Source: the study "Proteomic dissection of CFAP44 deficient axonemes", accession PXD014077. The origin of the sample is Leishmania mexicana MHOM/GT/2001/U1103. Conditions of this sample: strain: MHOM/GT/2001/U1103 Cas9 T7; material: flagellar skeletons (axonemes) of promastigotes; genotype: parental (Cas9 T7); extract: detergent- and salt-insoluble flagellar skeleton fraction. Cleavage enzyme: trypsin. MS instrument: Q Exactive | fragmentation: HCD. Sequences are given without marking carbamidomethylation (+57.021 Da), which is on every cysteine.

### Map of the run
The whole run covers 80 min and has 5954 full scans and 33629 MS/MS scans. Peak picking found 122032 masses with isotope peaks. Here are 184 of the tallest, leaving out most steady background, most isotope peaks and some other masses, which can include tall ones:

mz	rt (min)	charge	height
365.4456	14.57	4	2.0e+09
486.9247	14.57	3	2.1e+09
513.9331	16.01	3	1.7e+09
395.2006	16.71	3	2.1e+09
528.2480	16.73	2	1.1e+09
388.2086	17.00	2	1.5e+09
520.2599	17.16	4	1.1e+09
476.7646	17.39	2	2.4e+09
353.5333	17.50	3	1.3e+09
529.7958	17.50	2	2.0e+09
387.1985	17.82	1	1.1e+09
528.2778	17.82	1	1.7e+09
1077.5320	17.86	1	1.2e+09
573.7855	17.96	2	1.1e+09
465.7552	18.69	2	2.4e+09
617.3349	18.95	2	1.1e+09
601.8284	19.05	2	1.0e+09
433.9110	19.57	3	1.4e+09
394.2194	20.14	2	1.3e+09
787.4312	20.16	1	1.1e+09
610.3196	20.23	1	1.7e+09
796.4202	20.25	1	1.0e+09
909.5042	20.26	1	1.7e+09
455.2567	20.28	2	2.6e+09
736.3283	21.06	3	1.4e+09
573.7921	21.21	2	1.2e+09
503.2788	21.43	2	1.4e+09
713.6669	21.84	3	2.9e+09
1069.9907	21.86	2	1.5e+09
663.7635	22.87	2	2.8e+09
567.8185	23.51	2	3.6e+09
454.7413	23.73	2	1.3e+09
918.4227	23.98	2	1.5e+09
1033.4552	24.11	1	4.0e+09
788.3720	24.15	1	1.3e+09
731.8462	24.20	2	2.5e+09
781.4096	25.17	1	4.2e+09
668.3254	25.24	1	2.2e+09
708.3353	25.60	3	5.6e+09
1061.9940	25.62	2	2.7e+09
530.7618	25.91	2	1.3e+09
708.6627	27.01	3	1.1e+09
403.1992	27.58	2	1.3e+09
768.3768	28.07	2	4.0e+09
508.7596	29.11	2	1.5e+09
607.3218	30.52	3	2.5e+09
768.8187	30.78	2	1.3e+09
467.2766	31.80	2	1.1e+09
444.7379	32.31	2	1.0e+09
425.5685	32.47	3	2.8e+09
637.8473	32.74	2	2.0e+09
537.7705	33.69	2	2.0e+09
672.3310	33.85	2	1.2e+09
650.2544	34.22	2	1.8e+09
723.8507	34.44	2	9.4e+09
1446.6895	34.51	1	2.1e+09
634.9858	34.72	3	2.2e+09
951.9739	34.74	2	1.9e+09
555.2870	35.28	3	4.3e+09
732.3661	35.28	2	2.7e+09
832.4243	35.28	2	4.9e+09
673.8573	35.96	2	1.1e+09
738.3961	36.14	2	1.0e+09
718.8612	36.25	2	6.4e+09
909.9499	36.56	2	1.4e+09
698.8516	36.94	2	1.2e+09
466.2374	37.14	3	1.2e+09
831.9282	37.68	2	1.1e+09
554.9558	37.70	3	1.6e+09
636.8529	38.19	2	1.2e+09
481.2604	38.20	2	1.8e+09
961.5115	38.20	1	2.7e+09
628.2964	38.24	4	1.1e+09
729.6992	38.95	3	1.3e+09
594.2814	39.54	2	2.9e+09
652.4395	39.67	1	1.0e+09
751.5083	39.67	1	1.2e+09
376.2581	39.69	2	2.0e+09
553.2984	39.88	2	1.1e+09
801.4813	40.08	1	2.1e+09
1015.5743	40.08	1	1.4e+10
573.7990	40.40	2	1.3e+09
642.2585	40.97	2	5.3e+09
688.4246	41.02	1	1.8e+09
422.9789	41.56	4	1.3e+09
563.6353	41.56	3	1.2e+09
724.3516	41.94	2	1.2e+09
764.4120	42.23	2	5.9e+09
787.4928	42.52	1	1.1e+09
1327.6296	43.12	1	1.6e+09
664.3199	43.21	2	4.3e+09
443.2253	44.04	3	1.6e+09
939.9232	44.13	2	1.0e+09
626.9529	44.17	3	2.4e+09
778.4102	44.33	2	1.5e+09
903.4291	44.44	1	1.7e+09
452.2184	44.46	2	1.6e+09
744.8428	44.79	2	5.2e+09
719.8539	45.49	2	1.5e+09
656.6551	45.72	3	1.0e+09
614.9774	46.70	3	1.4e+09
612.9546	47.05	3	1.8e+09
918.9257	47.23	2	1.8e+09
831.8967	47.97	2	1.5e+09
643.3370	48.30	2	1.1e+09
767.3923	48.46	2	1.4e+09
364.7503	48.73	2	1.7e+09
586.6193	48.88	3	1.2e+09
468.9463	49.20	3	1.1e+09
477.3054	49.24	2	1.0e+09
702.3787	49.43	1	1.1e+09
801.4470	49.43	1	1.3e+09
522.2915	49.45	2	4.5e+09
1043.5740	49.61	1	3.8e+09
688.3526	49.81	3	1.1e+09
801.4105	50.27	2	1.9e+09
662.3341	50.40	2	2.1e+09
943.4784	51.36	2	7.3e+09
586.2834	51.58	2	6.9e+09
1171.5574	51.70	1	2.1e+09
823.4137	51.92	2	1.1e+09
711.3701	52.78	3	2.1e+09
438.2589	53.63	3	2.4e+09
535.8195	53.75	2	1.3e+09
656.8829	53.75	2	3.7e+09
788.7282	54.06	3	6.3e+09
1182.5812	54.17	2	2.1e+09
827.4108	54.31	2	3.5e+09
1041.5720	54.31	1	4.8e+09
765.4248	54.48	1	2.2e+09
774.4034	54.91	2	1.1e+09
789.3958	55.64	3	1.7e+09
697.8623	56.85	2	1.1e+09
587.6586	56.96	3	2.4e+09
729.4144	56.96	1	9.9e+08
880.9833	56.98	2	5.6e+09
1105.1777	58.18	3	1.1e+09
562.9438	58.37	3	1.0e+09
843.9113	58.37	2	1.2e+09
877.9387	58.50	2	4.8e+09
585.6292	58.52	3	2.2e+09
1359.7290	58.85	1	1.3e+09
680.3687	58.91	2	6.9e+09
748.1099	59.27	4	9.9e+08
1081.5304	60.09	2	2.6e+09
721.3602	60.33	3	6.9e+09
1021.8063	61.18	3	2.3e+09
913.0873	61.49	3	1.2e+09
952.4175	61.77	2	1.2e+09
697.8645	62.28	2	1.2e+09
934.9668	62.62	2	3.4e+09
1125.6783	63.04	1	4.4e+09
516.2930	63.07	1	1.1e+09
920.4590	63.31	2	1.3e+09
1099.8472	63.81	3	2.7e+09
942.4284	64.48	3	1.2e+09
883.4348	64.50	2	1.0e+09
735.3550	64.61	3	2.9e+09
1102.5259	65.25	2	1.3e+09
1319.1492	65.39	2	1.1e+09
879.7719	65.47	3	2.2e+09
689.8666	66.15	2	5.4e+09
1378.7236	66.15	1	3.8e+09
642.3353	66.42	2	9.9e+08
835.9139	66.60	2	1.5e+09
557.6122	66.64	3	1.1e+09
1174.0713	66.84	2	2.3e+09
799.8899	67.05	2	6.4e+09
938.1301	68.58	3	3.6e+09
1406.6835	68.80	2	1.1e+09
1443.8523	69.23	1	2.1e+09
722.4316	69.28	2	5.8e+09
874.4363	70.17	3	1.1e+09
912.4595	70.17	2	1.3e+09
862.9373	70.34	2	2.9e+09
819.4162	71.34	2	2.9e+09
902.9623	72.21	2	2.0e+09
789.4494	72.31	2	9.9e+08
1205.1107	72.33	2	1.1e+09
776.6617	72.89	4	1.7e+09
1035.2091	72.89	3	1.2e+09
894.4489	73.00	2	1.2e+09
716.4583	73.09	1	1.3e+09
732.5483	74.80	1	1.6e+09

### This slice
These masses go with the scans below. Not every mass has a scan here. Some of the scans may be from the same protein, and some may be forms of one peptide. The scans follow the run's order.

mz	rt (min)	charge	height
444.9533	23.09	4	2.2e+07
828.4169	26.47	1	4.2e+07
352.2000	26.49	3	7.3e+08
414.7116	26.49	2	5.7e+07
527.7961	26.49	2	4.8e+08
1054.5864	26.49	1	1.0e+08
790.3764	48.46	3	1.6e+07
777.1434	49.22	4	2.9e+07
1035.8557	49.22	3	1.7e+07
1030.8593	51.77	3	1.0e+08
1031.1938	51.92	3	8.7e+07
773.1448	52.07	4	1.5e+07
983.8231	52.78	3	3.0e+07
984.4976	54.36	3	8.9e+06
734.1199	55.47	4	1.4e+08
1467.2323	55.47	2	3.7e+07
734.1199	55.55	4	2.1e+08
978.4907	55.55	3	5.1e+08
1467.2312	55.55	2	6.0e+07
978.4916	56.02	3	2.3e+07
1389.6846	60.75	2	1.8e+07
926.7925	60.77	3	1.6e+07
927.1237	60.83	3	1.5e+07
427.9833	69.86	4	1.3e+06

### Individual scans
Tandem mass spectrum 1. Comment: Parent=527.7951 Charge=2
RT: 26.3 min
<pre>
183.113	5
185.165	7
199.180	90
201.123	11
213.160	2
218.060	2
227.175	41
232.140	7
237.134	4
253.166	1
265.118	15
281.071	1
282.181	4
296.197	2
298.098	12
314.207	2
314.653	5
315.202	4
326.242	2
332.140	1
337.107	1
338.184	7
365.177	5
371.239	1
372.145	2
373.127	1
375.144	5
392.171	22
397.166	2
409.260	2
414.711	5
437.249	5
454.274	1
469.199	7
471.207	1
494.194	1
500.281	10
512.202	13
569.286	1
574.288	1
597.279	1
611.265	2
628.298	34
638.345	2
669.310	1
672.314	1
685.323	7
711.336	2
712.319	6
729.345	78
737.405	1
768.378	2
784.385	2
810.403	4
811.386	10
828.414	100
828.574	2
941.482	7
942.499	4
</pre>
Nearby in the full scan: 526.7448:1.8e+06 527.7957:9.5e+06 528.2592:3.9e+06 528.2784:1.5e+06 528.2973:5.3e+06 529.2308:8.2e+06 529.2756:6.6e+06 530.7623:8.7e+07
Best candidate: LIVTVHCGR
Conf.: 0.99
Ion assignments:
232.140  y2
392.171  y3
265.118  y4++
628.298  y5
314.653  y5++
729.345  y6
365.177  y6++
828.414  y7
414.711  y7++
227.175  b2
326.242  b3
375.144  y3-NH3
512.202  y4-NH3
711.336  y6-H2O
712.319  y6-NH3
810.403  y7-H2O
811.386  y7-NH3
199.180  a2
183.113  internal-VT-H2O
185.165  internal-IV-CO
201.123  internal-VT
213.160  internal-IV
218.060  internal-CG
237.134  internal-VH
296.197  internal-IVT-H2O
298.098  internal-HC
314.207  internal-IVT
338.184  internal-TVH
397.166  internal-VHC
437.249  internal-VTVH

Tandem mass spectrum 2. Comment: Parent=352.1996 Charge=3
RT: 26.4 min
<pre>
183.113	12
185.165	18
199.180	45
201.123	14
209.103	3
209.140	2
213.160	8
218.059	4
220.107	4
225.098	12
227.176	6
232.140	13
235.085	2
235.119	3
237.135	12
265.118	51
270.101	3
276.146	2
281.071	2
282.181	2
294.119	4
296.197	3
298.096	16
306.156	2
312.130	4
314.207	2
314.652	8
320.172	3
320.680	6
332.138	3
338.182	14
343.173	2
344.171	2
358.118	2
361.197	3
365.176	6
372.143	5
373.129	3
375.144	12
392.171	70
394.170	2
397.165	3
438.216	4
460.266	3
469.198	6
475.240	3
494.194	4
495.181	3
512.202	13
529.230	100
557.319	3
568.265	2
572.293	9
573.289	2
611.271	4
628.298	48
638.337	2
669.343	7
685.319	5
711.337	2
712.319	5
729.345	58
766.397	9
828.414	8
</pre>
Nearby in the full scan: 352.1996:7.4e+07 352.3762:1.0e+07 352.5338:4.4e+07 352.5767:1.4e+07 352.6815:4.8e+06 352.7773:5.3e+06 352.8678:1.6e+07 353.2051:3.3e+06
The same neutral mass as scan 1, in a different charge state and at about the same time. Recurring here: that scan's y2, y3, y4++, y5, y5++, y6, y6++ and y7.
Best candidate: LIVTVHCGR
Conf.: 0.99
Ion assignments:
232.140  y2
392.171  y3
529.230  y4
265.118  y4++
628.298  y5
314.652  y5++
729.345  y6
365.176  y6++
828.414  y7
227.176  b2
375.144  y3-NH3
512.202  y4-NH3
611.271  y5-NH3
711.337  y6-H2O
712.319  y6-NH3
199.180  a2
183.113  internal-VT-H2O
185.165  internal-IV-CO
201.123  internal-VT
209.140  internal-VH-CO
213.160  internal-IV
218.059  internal-CG
237.135  internal-VH
270.101  internal-HC-CO
296.197  internal-IVT-H2O
298.096  internal-HC
314.207  internal-IVT
397.165  internal-VHC
Apparently also in the isolation window: SHSVEFPAHPPPHYR/5 at m/z 352.38, with b2 225.098, b3 312.130, y2 338.182, y3 475.240, y4 572.293, y5 669.343, y6 766.397

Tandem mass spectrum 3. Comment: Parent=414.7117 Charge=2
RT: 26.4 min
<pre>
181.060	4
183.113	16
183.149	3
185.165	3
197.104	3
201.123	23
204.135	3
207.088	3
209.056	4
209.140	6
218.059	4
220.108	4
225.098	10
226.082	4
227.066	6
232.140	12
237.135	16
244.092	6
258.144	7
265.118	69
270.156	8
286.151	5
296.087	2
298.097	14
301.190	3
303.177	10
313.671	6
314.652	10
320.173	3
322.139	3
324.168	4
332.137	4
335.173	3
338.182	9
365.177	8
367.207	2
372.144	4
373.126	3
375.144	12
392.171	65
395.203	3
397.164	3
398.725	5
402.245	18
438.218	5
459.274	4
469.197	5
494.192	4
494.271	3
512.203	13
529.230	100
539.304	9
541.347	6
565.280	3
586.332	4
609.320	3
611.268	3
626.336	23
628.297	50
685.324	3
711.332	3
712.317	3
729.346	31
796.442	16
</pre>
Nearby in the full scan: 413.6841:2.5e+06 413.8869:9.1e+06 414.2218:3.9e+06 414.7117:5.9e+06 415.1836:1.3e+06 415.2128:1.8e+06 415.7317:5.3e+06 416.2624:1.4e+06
Compared with scan 1, this peptide measures about 226.17 Da lighter. The two peak together, so the shorter may have broken off the longer in the ion source. Recurring here: scan 1's y2, y3, y4++, y5, y5++, y6 and y6++.
Best candidate: VTVHCGR
Conf.: 0.99
Ion assignments:
232.140  y2
392.171  y3
529.230  y4
265.118  y4++
628.297  y5
314.652  y5++
729.346  y6
365.177  y6++
201.123  b2
375.144  y3-NH3
512.203  y4-NH3
611.268  y5-NH3
711.332  y6-H2O
712.317  y6-NH3
183.113  b2-H2O
209.140  internal-VH-CO
218.059  internal-CG
237.135  internal-VH
298.097  internal-HC
320.173  internal-TVH-H2O
338.182  internal-TVH
397.164  internal-VHC

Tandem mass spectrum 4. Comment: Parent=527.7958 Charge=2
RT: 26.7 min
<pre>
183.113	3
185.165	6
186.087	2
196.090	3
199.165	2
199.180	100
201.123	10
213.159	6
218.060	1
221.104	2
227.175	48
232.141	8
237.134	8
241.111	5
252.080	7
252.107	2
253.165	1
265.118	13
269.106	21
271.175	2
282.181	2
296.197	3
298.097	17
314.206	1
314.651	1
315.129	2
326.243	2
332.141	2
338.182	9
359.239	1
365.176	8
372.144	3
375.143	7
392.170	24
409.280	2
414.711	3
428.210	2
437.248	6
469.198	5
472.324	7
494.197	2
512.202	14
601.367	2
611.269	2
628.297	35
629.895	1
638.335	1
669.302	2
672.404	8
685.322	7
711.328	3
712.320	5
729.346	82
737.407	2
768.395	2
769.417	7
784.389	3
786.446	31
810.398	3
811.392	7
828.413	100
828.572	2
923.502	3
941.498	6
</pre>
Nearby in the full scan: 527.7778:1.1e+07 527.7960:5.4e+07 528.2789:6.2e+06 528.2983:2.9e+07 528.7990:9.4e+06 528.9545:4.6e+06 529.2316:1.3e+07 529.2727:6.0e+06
The same neutral mass as scan 2, in a different charge state and at about the same time. The peaks in common include that scan's y2, y3, y4++, y5, y5++, y6, y6++ and y7.
Best candidate: LIVTVHCGR
Conf.: 0.99
Ion assignments:
232.141  y2
392.170  y3
265.118  y4++
628.297  y5
314.651  y5++
729.346  y6
365.176  y6++
828.413  y7
414.711  y7++
941.498  y8
227.175  b2
326.243  b3
375.143  y3-NH3
512.202  y4-NH3
611.269  y5-NH3
711.328  y6-H2O
712.320  y6-NH3
810.398  y7-H2O
811.392  y7-NH3
409.280  b4-H2O
199.180  a2
183.113  internal-VT-H2O
185.165  internal-IV-CO
201.123  internal-VT
213.159  internal-IV
218.060  internal-CG
237.134  internal-VH
296.197  internal-IVT-H2O
298.097  internal-HC
314.206  internal-IVT
338.182  internal-TVH
437.248  internal-VTVH

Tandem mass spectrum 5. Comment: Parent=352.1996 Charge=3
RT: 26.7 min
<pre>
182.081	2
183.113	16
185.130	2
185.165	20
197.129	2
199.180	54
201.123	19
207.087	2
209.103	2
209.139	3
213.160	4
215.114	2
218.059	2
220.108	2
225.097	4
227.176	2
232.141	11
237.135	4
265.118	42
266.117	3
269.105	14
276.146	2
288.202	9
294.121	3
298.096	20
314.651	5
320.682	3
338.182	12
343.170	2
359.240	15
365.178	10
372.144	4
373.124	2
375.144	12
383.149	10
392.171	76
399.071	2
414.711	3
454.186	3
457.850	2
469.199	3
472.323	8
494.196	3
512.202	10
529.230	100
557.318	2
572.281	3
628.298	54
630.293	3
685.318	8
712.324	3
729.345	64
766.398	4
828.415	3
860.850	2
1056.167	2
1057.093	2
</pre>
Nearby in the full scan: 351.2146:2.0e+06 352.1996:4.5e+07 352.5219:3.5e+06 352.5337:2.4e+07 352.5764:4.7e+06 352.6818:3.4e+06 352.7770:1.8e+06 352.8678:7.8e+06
Same precursor as scan 2 and at about the same time. Recurring here: scan 2's y3, y4, y4++, y5, y5++, y6, y6++ and y7.
Best candidate: LIVTVHCGR
Conf.: 0.99
Ion assignments:
232.141  y2
392.171  y3
529.230  y4
265.118  y4++
628.298  y5
314.651  y5++
729.345  y6
365.178  y6++
828.415  y7
414.711  y7++
227.176  b2
215.114  y2-NH3
375.144  y3-NH3
512.202  y4-NH3
712.324  y6-NH3
199.180  a2
183.113  internal-VT-H2O
185.165  internal-IV-CO
201.123  internal-VT
209.139  internal-VH-CO
213.160  internal-IV
218.059  internal-CG
237.135  internal-VH
298.096  internal-HC
338.182  internal-TVH
454.186  internal-VHCG

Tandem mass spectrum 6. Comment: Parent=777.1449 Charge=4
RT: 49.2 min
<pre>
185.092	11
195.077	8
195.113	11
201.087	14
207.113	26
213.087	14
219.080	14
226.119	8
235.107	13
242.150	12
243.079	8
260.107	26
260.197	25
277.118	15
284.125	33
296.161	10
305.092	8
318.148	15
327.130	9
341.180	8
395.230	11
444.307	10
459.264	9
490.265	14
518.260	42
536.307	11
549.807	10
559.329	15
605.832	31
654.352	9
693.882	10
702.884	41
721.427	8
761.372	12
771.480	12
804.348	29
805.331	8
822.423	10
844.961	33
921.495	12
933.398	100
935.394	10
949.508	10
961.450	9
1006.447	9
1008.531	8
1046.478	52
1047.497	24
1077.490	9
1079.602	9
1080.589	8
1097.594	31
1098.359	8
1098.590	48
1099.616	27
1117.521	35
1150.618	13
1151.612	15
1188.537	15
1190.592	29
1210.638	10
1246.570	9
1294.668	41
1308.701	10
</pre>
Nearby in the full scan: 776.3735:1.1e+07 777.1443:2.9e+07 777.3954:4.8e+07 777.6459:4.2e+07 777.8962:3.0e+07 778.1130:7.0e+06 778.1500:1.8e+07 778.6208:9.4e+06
Best candidate: RIM[+15.9949]EEEELAETAPSVPPPPQTIDDLRR
Conf.: 0.90
Ion assignments:
444.307  y3
559.329  y4
1210.638  y10
605.832  y10++
654.352  y11++
702.884  y12++
1151.612  y21++
804.348  b6
933.398  b7
1046.478  b8
1117.521  b9
1246.570  b10
693.882  y12-H2O++
921.495  y17-H2O++

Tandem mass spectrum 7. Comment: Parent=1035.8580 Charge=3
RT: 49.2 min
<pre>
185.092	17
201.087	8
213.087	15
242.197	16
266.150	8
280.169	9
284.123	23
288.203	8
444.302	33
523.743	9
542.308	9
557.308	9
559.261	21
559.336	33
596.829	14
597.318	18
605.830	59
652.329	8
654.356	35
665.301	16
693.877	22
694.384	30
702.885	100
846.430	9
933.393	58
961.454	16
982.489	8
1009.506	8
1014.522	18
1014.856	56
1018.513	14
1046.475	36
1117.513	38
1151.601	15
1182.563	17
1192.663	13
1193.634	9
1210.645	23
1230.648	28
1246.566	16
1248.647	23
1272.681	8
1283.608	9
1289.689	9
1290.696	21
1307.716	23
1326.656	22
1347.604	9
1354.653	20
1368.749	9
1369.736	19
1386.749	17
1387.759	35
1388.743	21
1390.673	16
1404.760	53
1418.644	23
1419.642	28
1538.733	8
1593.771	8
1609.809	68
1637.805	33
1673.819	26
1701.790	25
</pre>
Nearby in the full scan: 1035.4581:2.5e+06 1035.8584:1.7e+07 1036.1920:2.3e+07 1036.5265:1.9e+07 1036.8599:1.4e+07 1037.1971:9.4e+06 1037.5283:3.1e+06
The same neutral mass as scan 6, in a different charge state and at about the same time. The peaks in common include scan 6's b10, y3, y4, y10, y10++, y11++, y12++ and y21++.
Best candidate: RIM[+15.9949]EEEELAETAPSVPPPPQTIDDLRR
Conf.: 0.99
Ion assignments:
444.302  y3
559.336  y4
280.169  y4++
557.308  y9++
1210.645  y10
605.830  y10++
1307.716  y11
654.356  y11++
1404.760  y12
702.885  y12++
1151.601  y21++
933.393  b7
1046.475  b8
523.743  b8++
1117.513  b9
559.261  b9++
1246.566  b10
1347.604  b11
1418.644  b12
1701.790  b15
542.308  y4-NH3
1193.634  y10-NH3
596.829  y10-H2O++
597.318  y10-NH3++
1289.689  y11-H2O
1290.696  y11-NH3
1386.749  y12-H2O
693.877  y12-H2O++
1182.563  b10-CH4SO
1283.608  b11-CH4SO
665.301  b11-H2O++
1354.653  b12-CH4SO
1538.733  b14-CH4SO
1637.805  b15-CH4SO
242.197  a2
1014.522  prec-CH4SO+++
185.092  internal-PS
201.087  internal-AE
652.329  internal-PPQTID
694.384  y12-H2O++ isotope
1014.856  prec-CH4SO+++ isotope
1419.642  b12 isotope

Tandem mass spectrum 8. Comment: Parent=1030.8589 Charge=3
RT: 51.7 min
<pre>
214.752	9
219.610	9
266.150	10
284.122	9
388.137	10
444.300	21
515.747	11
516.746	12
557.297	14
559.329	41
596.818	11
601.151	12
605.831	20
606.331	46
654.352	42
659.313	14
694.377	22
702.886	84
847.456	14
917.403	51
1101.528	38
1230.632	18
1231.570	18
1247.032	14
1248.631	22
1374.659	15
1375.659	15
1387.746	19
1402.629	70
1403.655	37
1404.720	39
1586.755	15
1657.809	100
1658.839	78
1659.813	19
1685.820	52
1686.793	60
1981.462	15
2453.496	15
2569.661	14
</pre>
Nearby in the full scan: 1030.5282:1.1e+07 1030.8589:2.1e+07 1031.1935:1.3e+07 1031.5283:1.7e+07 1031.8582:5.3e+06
Best candidate: RIMEEEELAETAPSVPPPPQTIDDLRR selected as M+1
Conf.: 0.90
Ion assignments:
444.300  y3
559.329  y4
557.297  y9++
605.831  y10++
654.352  y11++
702.886  y12++
659.313  b5
917.403  b7
515.747  b8++
1101.528  b9
1402.629  b12
1586.755  b14
1685.820  b15
596.818  y10-H2O++
1387.746  y12-NH3
694.377  y12-NH3++
1374.659  a12
1657.809  a15
388.137  internal-EEE
606.331  y10++ isotope
1375.659  a12 isotope

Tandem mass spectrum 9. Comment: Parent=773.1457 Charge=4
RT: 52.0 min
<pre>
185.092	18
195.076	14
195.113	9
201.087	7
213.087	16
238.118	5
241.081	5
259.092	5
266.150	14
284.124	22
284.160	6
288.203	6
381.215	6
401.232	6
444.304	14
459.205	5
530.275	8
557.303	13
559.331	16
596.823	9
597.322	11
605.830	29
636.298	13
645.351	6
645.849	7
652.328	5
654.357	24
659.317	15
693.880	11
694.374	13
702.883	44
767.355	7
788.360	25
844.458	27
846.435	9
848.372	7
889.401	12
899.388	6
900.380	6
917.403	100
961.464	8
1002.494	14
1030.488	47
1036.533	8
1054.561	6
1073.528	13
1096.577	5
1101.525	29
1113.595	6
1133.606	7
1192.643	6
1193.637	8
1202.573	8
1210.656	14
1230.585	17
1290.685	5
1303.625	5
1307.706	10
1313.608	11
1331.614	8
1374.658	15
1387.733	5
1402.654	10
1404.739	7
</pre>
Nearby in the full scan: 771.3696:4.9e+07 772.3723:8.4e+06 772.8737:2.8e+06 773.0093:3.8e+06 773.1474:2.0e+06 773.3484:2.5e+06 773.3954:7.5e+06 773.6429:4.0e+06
Compared with scan 6, this peptide measures about 16.00 Da lighter. The peaks in common include scan 6's y3, y4, y10, y10++, y11++ and y12++. Moved by the same mass: that scan's b6 to 788.360, b7 to 917.403, b8 to 1030.488, b9 to 1101.525.
Best candidate: RIMEEEELAETAPSVPPPPQTIDDLRR
Conf.: 0.99
Ion assignments:
444.304  y3
559.331  y4
1113.595  y9
557.303  y9++
1210.656  y10
605.830  y10++
1307.706  y11
654.357  y11++
702.883  y12++
844.458  y15++
401.232  b3
530.275  b4
659.317  b5
788.360  b6
917.403  b7
459.205  b7++
1030.488  b8
1101.525  b9
1331.614  b11
1402.654  b12
1096.577  y9-NH3
1192.643  y10-H2O
1193.637  y10-NH3
596.823  y10-H2O++
597.322  y10-NH3++
1290.685  y11-NH3
645.351  y11-H2O++
645.849  y11-NH3++
1387.733  y12-NH3
693.880  y12-H2O++
694.374  y12-NH3++
899.388  b7-H2O
900.380  b7-NH3
1313.608  b11-H2O
1002.494  a8
1073.528  a9
1303.625  a11
1374.658  a12
185.092  internal-PS
195.113  internal-PP
201.087  internal-AE
241.081  internal-EE-H2O
259.092  internal-EE
266.150  internal-PSV-H2O
284.160  internal-PSV
381.215  internal-PSVP
652.328  internal-PPQTID

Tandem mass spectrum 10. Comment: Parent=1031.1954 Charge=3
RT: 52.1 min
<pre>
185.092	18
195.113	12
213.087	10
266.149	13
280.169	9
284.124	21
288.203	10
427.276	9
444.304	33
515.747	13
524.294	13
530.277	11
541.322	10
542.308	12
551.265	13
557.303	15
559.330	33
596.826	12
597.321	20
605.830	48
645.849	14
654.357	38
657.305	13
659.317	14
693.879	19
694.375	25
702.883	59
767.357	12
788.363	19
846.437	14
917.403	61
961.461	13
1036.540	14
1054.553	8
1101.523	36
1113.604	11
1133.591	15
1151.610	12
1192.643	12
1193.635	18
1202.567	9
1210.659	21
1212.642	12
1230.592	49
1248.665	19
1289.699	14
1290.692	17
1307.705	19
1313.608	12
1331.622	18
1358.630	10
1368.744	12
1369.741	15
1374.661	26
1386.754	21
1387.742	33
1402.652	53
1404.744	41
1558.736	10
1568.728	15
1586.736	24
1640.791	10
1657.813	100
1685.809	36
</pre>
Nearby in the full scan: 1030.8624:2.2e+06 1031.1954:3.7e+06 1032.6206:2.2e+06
Best candidate: RIMEEEELAETAPSVPPPPQTIDDLRR selected as M+2
Conf.: 0.98
Ion assignments:
444.304  y3
559.330  y4
280.169  y4++
1113.604  y9
557.303  y9++
1210.659  y10
605.830  y10++
1307.705  y11
654.357  y11++
702.883  y12++
1151.610  y21++
530.277  b4
659.317  b5
788.363  b6
917.403  b7
515.747  b8++
1101.523  b9
551.265  b9++
1331.622  b11
1402.652  b12
1586.736  b14
1685.809  b15
427.276  y3-NH3
541.322  y4-H2O
542.308  y4-NH3
1192.643  y10-H2O
1193.635  y10-NH3
596.826  y10-H2O++
597.321  y10-NH3++
1289.699  y11-H2O
645.849  y11-NH3++
1386.754  y12-H2O
1387.742  y12-NH3
693.879  y12-H2O++
694.375  y12-NH3++
1313.608  b11-H2O
657.305  b11-H2O++
1568.728  b14-H2O
1374.661  a12
1558.736  a14
1657.813  a15
185.092  internal-PS
195.113  internal-PP
1290.692  y11-H2O isotope

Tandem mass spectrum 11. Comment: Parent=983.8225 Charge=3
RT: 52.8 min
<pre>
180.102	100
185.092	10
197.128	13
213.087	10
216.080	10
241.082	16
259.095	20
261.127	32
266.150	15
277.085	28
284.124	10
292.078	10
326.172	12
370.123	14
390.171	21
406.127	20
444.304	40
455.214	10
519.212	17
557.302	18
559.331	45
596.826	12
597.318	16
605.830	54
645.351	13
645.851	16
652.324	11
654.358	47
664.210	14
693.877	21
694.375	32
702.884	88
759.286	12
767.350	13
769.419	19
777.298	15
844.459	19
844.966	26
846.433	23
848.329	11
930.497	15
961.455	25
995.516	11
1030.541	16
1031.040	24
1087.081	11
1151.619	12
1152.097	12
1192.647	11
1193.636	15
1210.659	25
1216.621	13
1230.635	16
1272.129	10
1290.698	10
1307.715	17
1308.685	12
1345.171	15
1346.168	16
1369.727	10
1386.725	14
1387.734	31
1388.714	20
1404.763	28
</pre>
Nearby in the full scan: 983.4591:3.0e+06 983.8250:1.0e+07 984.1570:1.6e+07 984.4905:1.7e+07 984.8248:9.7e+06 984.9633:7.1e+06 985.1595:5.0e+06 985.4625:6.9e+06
Compared with scan 6, the neutral mass is about 156.10 Da lighter. The peaks in common include scan 6's y3, y4, y10, y10++, y11++ and y12++. Moved by the same mass: that scan's b7 to 777.298 (b6 here).
Best candidate: IM[+15.9949]EEEELAETAPSVPPPPQTIDDLRR
Conf.: 0.99
Ion assignments:
444.304  y3
559.331  y4
557.302  y9++
1210.659  y10
605.830  y10++
1307.715  y11
654.358  y11++
1404.763  y12
702.884  y12++
844.459  y15++
930.497  y17++
1030.541  y19++
1087.081  y20++
1345.171  y24++
261.127  b2
390.171  b3
519.212  b4
777.298  b6
1192.647  y10-H2O
1193.636  y10-NH3
596.826  y10-H2O++
597.318  y10-NH3++
645.351  y11-H2O++
645.851  y11-NH3++
1387.734  y12-NH3
693.877  y12-H2O++
694.375  y12-NH3++
1272.129  y23-NH3++
197.128  b2-CH4SO
326.172  b3-CH4SO
455.214  b4-CH4SO
759.286  b6-H2O
185.092  internal-PS
241.082  internal-EE-H2O
259.095  internal-EE
277.085  internal-M[+15.9949]E
406.127  internal-M[+15.9949]EE
844.966  y15++ isotope
1031.040  y19++ isotope

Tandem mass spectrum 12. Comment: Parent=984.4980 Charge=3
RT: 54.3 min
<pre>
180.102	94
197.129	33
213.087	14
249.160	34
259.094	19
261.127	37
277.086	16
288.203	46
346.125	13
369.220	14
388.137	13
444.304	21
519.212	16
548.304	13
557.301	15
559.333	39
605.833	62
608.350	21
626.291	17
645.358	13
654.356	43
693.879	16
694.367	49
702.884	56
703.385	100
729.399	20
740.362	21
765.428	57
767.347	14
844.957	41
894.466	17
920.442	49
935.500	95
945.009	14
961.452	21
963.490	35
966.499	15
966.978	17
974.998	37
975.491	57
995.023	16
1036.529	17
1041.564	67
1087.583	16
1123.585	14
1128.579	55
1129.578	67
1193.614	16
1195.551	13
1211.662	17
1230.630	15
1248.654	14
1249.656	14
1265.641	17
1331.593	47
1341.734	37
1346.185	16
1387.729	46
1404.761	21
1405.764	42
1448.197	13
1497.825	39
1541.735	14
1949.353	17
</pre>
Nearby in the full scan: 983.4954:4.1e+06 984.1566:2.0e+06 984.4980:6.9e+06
Best candidate: IM[+15.9949]EEEELAETAPSVPPPPQTIDDLRR selected as M+2
Conf.: 0.90
Ion assignments:
444.304  y3
559.333  y4
557.301  y9++
605.833  y10++
654.356  y11++
1404.761  y12
702.884  y12++
995.023  y18++
261.127  b2
519.212  b4
548.304  y9-H2O++
645.358  y11-H2O++
1387.729  y12-NH3
693.879  y12-H2O++
694.367  y12-NH3++
197.129  b2-CH4SO
388.137  internal-EEE
703.385  y12++ isotope
1405.764  y12 isotope

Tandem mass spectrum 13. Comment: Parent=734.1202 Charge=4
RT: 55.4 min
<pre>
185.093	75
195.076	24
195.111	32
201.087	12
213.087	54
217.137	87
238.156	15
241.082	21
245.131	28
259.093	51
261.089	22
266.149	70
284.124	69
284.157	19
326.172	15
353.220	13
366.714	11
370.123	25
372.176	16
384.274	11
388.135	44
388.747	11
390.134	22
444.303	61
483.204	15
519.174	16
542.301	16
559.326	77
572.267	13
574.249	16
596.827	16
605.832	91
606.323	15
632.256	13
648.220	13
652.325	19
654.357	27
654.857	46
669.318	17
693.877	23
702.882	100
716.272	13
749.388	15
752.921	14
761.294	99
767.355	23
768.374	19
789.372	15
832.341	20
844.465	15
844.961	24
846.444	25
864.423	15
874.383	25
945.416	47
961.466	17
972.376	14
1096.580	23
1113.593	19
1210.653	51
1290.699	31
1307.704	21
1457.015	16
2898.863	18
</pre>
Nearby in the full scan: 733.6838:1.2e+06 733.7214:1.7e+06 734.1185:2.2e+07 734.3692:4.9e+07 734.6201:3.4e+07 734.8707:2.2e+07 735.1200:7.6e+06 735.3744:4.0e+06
Compared with scan 11, the neutral mass is about 15.99 Da lighter. The peaks in common include that scan's y3, y4, y10, y10++, y11, y11++, y12++ and y15++. Shifted by that mass: scan 11's b2 to 245.131, b6 to 761.294.
Best candidate: IMEEEELAETAPSVPPPPQTIDDLRR
Conf.: 0.90
Ion assignments:
444.303  y3
559.326  y4
1113.593  y9
1210.653  y10
605.832  y10++
1307.704  y11
654.357  y11++
702.882  y12++
844.465  y15++
245.131  b2
632.256  b5
761.294  b6
874.383  b7
945.416  b8
542.301  y4-NH3
1096.580  y9-NH3
596.827  y10-H2O++
693.877  y12-H2O++
217.137  a2
185.093  internal-PS
195.111  internal-PP
201.087  internal-AE
241.082  internal-EE-H2O
259.093  internal-EE
261.089  internal-ME
370.123  internal-EEE-H2O
372.176  internal-EEL
388.135  internal-EEE
390.134  internal-MEE
519.174  internal-MEEE
652.325  internal-PPQTID
844.961  y15++ isotope

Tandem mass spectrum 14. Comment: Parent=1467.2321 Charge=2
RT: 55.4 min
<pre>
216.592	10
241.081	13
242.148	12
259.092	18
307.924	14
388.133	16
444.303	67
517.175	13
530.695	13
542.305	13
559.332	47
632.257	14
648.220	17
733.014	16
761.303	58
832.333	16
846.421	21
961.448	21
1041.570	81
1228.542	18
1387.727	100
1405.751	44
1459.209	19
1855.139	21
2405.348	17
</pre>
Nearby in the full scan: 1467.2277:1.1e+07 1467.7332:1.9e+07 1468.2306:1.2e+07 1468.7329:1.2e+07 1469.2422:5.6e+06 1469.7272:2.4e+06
Same neutral mass as scan 13, at another charge and at about the same time. Shared peaks include that scan's b5, b6, y3 and y4.
Best candidate: IMEEEELAETAPSVPPPPQTIDDLRR
Conf.: 0.60
Could also be: none of these (prob. 0.40)
Ion assignments:
444.303  y3
559.332  y4
632.257  b5
761.303  b6
542.305  y4-NH3
1387.727  y12-NH3
1228.542  b11-H2O
241.081  internal-EE-H2O
259.092  internal-EE
388.133  internal-EEE
517.175  internal-EEEE

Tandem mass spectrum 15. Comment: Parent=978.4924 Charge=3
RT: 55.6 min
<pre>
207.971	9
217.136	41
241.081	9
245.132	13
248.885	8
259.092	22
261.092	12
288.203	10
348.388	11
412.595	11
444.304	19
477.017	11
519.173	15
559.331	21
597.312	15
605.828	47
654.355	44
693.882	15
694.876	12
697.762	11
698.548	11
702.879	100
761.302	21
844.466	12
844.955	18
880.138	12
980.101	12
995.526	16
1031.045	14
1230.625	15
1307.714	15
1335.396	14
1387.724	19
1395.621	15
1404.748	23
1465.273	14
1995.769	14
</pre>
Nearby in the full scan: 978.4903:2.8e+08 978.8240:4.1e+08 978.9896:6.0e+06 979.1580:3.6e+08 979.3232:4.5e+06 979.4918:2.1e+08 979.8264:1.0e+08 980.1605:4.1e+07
The same neutral mass as scan 13, at another charge and at about the same time. Shared peaks include scan 13's b6, y3, y4, y10++, y11, y11++, y12++ and y15++.
Best candidate: IMEEEELAETAPSVPPPPQTIDDLRR
Conf.: 0.90
Ion assignments:
444.304  y3
559.331  y4
605.828  y10++
1307.714  y11
654.355  y11++
1404.748  y12
702.879  y12++
844.466  y15++
245.132  b2
761.302  b6
597.312  y10-NH3++
1387.724  y12-NH3
693.882  y12-H2O++
217.136  a2
241.081  internal-EE-H2O
259.092  internal-EE
261.092  internal-ME
519.173  internal-MEEE

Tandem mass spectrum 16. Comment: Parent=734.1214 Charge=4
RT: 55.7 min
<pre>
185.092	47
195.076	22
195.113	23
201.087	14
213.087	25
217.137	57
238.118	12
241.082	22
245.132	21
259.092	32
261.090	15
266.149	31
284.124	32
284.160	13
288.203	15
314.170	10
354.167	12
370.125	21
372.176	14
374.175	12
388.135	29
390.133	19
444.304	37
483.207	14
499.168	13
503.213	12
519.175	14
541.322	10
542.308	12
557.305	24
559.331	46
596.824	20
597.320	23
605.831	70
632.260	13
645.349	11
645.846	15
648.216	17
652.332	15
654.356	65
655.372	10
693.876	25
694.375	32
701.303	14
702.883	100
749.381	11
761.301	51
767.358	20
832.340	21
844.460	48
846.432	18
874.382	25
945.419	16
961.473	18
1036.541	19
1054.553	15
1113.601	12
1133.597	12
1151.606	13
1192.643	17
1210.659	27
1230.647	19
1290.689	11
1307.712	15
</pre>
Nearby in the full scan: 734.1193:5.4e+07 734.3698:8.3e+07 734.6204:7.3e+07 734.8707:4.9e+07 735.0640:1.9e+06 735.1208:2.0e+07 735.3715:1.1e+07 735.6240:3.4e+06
The same neutral mass as scan 15, at another charge and at about the same time. Recurring here: that scan's b6, y3, y4, y10++, y11, y11++, y12++ and y15++.
Best candidate: IMEEEELAETAPSVPPPPQTIDDLRR
Conf.: 0.99
Ion assignments:
444.304  y3
559.331  y4
1113.601  y9
557.305  y9++
1210.659  y10
605.831  y10++
1307.712  y11
654.356  y11++
702.883  y12++
844.460  y15++
1151.606  y21++
245.132  b2
374.175  b3
503.213  b4
632.260  b5
761.301  b6
874.382  b7
945.419  b8
541.322  y4-H2O
542.308  y4-NH3
1192.643  y10-H2O
596.824  y10-H2O++
597.320  y10-NH3++
1290.689  y11-NH3
645.349  y11-H2O++
645.846  y11-NH3++
693.876  y12-H2O++
694.375  y12-NH3++
217.137  a2
185.092  internal-PS
195.113  internal-PP
201.087  internal-AE
241.082  internal-EE-H2O
259.092  internal-EE
261.090  internal-ME
266.149  internal-PSV-H2O
284.160  internal-PSV
314.170  internal-ELA
354.167  internal-EEL-H2O
370.125  internal-EEE-H2O
372.176  internal-EEL
388.135  internal-EEE
390.133  internal-MEE
519.175  internal-MEEE
652.332  internal-PPQTID

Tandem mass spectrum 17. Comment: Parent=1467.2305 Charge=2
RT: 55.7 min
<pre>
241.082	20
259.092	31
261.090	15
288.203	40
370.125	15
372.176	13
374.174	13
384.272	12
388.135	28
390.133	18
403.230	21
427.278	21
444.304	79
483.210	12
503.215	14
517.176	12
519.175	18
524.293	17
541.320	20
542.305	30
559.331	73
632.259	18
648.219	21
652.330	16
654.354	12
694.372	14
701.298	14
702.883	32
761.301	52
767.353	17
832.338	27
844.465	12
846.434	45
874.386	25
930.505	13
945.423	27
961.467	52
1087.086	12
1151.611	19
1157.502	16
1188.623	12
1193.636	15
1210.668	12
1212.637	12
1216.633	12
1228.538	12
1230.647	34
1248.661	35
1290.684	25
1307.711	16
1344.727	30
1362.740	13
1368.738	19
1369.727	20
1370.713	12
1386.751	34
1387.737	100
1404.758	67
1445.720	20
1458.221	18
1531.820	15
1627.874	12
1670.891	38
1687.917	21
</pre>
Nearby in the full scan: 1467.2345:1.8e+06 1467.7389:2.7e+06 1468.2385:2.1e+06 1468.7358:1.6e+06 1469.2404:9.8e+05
Same neutral mass as scan 13, at another charge and at about the same time. Shared peaks include scan 13's b6, b7, b8, y3, y4, y10, y11 and y15++.
Best candidate: IMEEEELAETAPSVPPPPQTIDDLRR
Conf.: 0.99
Ion assignments:
444.304  y3
559.331  y4
1210.668  y10
1307.711  y11
1404.758  y12
1687.917  y15
844.465  y15++
930.505  y17++
1087.086  y20++
1151.611  y21++
374.174  b3
503.215  b4
632.259  b5
761.301  b6
874.386  b7
945.423  b8
427.278  y3-NH3
541.320  y4-H2O
542.305  y4-NH3
1193.636  y10-NH3
1290.684  y11-NH3
1386.751  y12-H2O
1387.737  y12-NH3
1670.891  y15-NH3
1157.502  b10-H2O
1228.538  b11-H2O
1458.221  prec-H2O++
241.082  internal-EE-H2O
259.092  internal-EE
261.090  internal-ME
370.125  internal-EEE-H2O
372.176  internal-EEL
388.135  internal-EEE
390.133  internal-MEE
517.176  internal-EEEE
519.175  internal-MEEE
652.330  internal-PPQTID

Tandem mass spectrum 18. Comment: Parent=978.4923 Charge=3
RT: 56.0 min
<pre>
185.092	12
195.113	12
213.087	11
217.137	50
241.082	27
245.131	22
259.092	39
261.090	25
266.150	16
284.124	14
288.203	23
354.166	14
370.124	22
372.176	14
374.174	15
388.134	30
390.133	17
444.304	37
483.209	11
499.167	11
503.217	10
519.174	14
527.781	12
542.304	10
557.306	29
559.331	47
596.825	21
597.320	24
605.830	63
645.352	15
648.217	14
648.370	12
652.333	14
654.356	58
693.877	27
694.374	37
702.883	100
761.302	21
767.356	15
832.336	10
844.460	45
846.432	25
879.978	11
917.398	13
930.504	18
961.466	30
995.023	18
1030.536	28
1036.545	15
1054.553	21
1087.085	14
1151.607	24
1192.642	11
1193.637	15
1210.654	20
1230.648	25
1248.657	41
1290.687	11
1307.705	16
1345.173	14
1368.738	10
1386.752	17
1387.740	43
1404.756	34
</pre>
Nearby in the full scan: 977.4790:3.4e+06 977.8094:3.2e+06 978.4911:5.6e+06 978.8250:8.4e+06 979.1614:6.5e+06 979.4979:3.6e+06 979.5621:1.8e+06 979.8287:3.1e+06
The same precursor as scan 15 and at about the same time. Shared peaks include that scan's y3, y4, y10++, y11, y11++, y12, y12++ and y15++.
Best candidate: IMEEEELAETAPSVPPPPQTIDDLRR
Conf.: 0.99
Ion assignments:
444.304  y3
559.331  y4
557.306  y9++
1210.654  y10
605.830  y10++
1307.705  y11
654.356  y11++
1404.756  y12
702.883  y12++
844.460  y15++
879.978  y16++
930.504  y17++
995.023  y18++
1030.536  y19++
1087.085  y20++
1151.607  y21++
1345.173  y24++
245.131  b2
374.174  b3
503.217  b4
761.302  b6
542.304  y4-NH3
1192.642  y10-H2O
1193.637  y10-NH3
596.825  y10-H2O++
597.320  y10-NH3++
1290.687  y11-NH3
645.352  y11-H2O++
1386.752  y12-H2O
1387.740  y12-NH3
693.877  y12-H2O++
694.374  y12-NH3++
217.137  a2
185.092  internal-PS
195.113  internal-PP
241.082  internal-EE-H2O
259.092  internal-EE
261.090  internal-ME
354.166  internal-EEL-H2O
370.124  internal-EEE-H2O
372.176  internal-EEL
388.134  internal-EEE
390.133  internal-MEE
519.174  internal-MEEE
652.333  internal-PPQTID

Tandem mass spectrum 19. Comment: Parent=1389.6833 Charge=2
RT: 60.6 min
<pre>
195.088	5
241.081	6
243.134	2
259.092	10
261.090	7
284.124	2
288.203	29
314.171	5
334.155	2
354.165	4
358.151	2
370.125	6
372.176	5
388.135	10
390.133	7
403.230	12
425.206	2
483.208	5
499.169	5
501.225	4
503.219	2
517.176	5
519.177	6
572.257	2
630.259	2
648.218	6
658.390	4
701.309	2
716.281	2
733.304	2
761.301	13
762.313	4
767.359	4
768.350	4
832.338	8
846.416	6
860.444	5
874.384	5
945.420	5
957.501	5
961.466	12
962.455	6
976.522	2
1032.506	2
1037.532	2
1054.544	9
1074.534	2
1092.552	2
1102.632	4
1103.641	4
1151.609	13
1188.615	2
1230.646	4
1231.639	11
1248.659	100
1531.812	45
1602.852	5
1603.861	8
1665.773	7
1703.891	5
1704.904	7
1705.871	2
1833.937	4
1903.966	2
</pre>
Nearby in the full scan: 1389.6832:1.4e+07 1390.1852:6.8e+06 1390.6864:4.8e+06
Best candidate: IMEEEELAETAPSVPPPPQTIDDLR selected as M+1
Conf.: 0.99
Ion assignments:
288.203  y2
403.230  y3
860.444  y7
957.501  y8
1054.544  y9
1151.609  y10
1248.659  y11
1531.812  y14
1602.852  y15
1703.891  y16
1903.966  y18
503.219  b4
761.301  b6
874.384  b7
945.420  b8
501.225  y4-NH3
1037.532  y9-NH3
1230.646  y11-H2O
1231.639  y11-NH3
733.304  a6
241.081  internal-EE-H2O
243.134  internal-EL
259.092  internal-EE
261.090  internal-ME
314.171  internal-ELA
354.165  internal-EEL-H2O
370.125  internal-EEE-H2O
372.176  internal-EEL
388.135  internal-EEE
390.133  internal-MEE
517.176  internal-EEEE
519.177  internal-MEEE
1603.861  y15 isotope
1704.904  y16 isotope

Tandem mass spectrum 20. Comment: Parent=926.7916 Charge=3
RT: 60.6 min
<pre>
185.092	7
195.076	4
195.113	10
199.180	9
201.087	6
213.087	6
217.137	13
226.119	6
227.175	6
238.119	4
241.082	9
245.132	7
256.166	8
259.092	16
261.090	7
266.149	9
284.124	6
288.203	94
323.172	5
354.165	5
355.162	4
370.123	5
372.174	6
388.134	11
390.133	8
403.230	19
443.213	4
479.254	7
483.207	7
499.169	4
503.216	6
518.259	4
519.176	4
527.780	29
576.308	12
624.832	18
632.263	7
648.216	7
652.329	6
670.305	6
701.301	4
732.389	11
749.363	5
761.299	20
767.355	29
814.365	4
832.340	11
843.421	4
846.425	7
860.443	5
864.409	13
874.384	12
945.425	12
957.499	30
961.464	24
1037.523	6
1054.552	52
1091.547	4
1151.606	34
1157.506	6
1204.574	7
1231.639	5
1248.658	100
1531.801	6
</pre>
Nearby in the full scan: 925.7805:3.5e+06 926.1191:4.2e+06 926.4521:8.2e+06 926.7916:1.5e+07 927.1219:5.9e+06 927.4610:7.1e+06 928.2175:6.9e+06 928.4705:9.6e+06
Best candidate: IMEEEELAETAPSVPPPPQTIDDLR selected as M+1
Conf.: 0.99
Ion assignments:
288.203  y2
403.230  y3
518.259  y4
732.389  y6
860.443  y7
957.499  y8
479.254  y8++
1054.552  y9
527.780  y9++
1151.606  y10
576.308  y10++
1248.658  y11
624.832  y11++
1531.801  y14
245.132  b2
503.216  b4
632.263  b5
761.299  b6
874.384  b7
945.425  b8
843.421  y7-NH3
1037.523  y9-NH3
1231.639  y11-NH3
1157.506  b10-H2O
217.137  a2
185.092  internal-PS
195.113  internal-PP
201.087  internal-AE
226.119  internal-PQ
241.082  internal-EE-H2O
259.092  internal-EE
261.090  internal-ME
323.172  internal-PPQ
354.165  internal-EEL-H2O
370.123  internal-EEE-H2O
372.174  internal-EEL
388.134  internal-EEE
390.133  internal-MEE
443.213  internal-EELA
519.176  internal-MEEE
652.329  internal-PPQTID
670.305  internal-PQTIDD

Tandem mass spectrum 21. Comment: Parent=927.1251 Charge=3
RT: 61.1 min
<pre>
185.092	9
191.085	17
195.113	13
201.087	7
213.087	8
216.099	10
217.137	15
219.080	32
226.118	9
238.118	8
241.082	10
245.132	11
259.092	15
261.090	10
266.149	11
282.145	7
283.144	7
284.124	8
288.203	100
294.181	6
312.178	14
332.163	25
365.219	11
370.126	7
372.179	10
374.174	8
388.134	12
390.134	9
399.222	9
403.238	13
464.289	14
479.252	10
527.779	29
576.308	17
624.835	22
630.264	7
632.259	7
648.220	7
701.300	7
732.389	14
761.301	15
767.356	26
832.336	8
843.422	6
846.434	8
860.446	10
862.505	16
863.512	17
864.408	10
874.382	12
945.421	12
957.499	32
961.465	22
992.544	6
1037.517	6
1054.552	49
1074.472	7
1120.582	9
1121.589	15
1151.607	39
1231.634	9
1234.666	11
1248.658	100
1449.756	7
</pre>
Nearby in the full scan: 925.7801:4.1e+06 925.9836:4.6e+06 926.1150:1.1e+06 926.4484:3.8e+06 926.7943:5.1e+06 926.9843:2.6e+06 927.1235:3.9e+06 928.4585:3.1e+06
Best candidate: IMEEEELAETAPSVPPPPQTIDDLR selected as M+2
Conf.: 0.99
Ion assignments:
288.203  y2
732.389  y6
860.446  y7
957.499  y8
479.252  y8++
1054.552  y9
527.779  y9++
1151.607  y10
576.308  y10++
1248.658  y11
624.835  y11++
245.132  b2
374.174  b3
632.259  b5
761.301  b6
874.382  b7
945.421  b8
1074.472  b9
843.422  y7-NH3
1037.517  y9-NH3
1231.634  y11-NH3
217.137  a2
185.092  internal-PS
195.113  internal-PP
201.087  internal-AE
226.118  internal-PQ
241.082  internal-EE-H2O
259.092  internal-EE
261.090  internal-ME
294.181  internal-VPP
370.126  internal-EEE-H2O
372.179  internal-EEL
388.134  internal-EEE
390.134  internal-MEE

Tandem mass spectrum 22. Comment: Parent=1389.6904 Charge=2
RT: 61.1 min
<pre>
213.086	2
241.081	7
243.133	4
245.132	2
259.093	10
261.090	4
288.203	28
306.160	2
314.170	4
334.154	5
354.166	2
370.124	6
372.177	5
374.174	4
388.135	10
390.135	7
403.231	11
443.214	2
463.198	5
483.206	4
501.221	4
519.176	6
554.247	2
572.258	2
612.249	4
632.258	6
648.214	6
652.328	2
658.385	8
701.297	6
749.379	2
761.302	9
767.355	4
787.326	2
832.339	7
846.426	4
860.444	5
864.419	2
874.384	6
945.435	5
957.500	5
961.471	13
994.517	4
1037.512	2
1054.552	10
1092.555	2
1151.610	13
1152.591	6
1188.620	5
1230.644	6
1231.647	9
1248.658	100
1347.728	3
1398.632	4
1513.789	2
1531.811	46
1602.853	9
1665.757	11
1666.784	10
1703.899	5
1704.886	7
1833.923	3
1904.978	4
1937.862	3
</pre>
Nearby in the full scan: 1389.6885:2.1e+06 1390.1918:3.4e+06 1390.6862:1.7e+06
Best candidate: IMEEEELAETAPSVPPPPQTIDDLR selected as M+1
Conf.: 0.99
Ion assignments:
288.203  y2
403.231  y3
860.444  y7
957.500  y8
1054.552  y9
1151.610  y10
1248.658  y11
1347.728  y12
1531.811  y14
1602.853  y15
1703.899  y16
245.132  b2
374.174  b3
632.258  b5
761.302  b6
874.384  b7
1230.644  y11-H2O
1513.789  y14-H2O
241.081  internal-EE-H2O
243.133  internal-EL
259.093  internal-EE
261.090  internal-ME
314.170  internal-ELA
354.166  internal-EEL-H2O
370.124  internal-EEE-H2O
372.177  internal-EEL
388.135  internal-EEE
390.135  internal-MEE
443.214  internal-EELA
501.221  internal-EEEL
519.176  internal-MEEE
652.328  internal-PPQTID
1231.647  y11-H2O isotope

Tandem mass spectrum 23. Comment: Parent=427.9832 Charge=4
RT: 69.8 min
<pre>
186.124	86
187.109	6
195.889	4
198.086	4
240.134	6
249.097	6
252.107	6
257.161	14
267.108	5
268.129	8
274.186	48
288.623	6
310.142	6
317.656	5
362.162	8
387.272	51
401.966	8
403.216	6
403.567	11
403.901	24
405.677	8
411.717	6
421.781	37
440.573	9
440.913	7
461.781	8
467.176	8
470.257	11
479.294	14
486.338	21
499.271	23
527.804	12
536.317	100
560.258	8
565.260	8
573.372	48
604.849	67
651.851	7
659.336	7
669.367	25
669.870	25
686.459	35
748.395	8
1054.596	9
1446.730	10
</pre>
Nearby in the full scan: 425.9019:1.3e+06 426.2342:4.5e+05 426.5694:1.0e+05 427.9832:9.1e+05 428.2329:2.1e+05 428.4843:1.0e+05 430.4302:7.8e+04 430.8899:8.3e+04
Best candidate: NVSAEHNDRISVIVR
Conf.: 0.99
Ion assignments:
274.186  y2
387.272  y3
486.338  y4
573.372  y5
686.459  y6
421.781  y7++
479.294  y8++
536.317  y9++
604.849  y10++
403.567  y10+++
669.367  y11++
470.257  y12+++
748.395  y13++
499.271  y13+++
257.161  y2-NH3
1054.596  y9-NH3
527.804  y9-NH3++
560.258  b10-NH3++
186.124  a2
187.109  internal-VS
249.097  internal-EH-H2O
252.107  internal-HN
267.108  internal-EH
669.870  y11++ isotope

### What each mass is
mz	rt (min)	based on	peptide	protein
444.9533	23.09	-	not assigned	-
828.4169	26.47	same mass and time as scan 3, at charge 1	VTVHCGR	C2 domain-containing protein (E9APZ2)
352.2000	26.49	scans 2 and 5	LIVTVHCGR	C2 domain-containing protein (E9APZ2)
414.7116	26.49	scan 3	VTVHCGR	C2 domain-containing protein (E9APZ2)
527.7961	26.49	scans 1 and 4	LIVTVHCGR	C2 domain-containing protein (E9APZ2)
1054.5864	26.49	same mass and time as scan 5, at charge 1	LIVTVHCGR	C2 domain-containing protein (E9APZ2)
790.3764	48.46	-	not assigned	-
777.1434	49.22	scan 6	RIM[+15.9949]EEEELAETAPSVPPPPQTIDDLRR	C2 domain-containing protein (E9APZ2)
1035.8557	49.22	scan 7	RIM[+15.9949]EEEELAETAPSVPPPPQTIDDLRR	C2 domain-containing protein (E9APZ2)
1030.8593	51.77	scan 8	RIMEEEELAETAPSVPPPPQTIDDLRR selected as M+1	C2 domain-containing protein (E9APZ2)
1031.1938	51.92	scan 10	RIMEEEELAETAPSVPPPPQTIDDLRR selected as M+2	C2 domain-containing protein (E9APZ2)
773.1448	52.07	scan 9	RIMEEEELAETAPSVPPPPQTIDDLRR	C2 domain-containing protein (E9APZ2)
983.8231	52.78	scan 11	IM[+15.9949]EEEELAETAPSVPPPPQTIDDLRR	C2 domain-containing protein (E9APZ2)
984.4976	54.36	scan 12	IM[+15.9949]EEEELAETAPSVPPPPQTIDDLRR selected as M+2	C2 domain-containing protein (E9APZ2)
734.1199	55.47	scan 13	IMEEEELAETAPSVPPPPQTIDDLRR	C2 domain-containing protein (E9APZ2)
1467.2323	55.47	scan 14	IMEEEELAETAPSVPPPPQTIDDLRR (uncertain)	C2 domain-containing protein (E9APZ2), if the peptide is right
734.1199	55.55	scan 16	IMEEEELAETAPSVPPPPQTIDDLRR	C2 domain-containing protein (E9APZ2)
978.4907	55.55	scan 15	IMEEEELAETAPSVPPPPQTIDDLRR	C2 domain-containing protein (E9APZ2)
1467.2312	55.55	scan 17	IMEEEELAETAPSVPPPPQTIDDLRR	C2 domain-containing protein (E9APZ2)
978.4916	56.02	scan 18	IMEEEELAETAPSVPPPPQTIDDLRR	C2 domain-containing protein (E9APZ2)
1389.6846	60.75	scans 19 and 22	IMEEEELAETAPSVPPPPQTIDDLR selected as M+1	C2 domain-containing protein (E9APZ2)
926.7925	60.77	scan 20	IMEEEELAETAPSVPPPPQTIDDLR selected as M+1	C2 domain-containing protein (E9APZ2)
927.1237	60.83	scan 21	IMEEEELAETAPSVPPPPQTIDDLR selected as M+2	C2 domain-containing protein (E9APZ2)
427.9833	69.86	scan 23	NVSAEHNDRISVIVR	C2 domain-containing protein (E9APZ2)

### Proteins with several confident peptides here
- Scans 1, 2, 3, 4, 5, 6, 7, 8, 9, 10, 11, 12, 13, 15, 16, 17, 18, 19, 20, 21, 22 and 23: 6 peptides of C2 domain-containing protein (LMXM_14_1440, E9APZ2). These scans cover residues 66-92 and 102-125 of its 966 residues. Scan 14 may belong here too.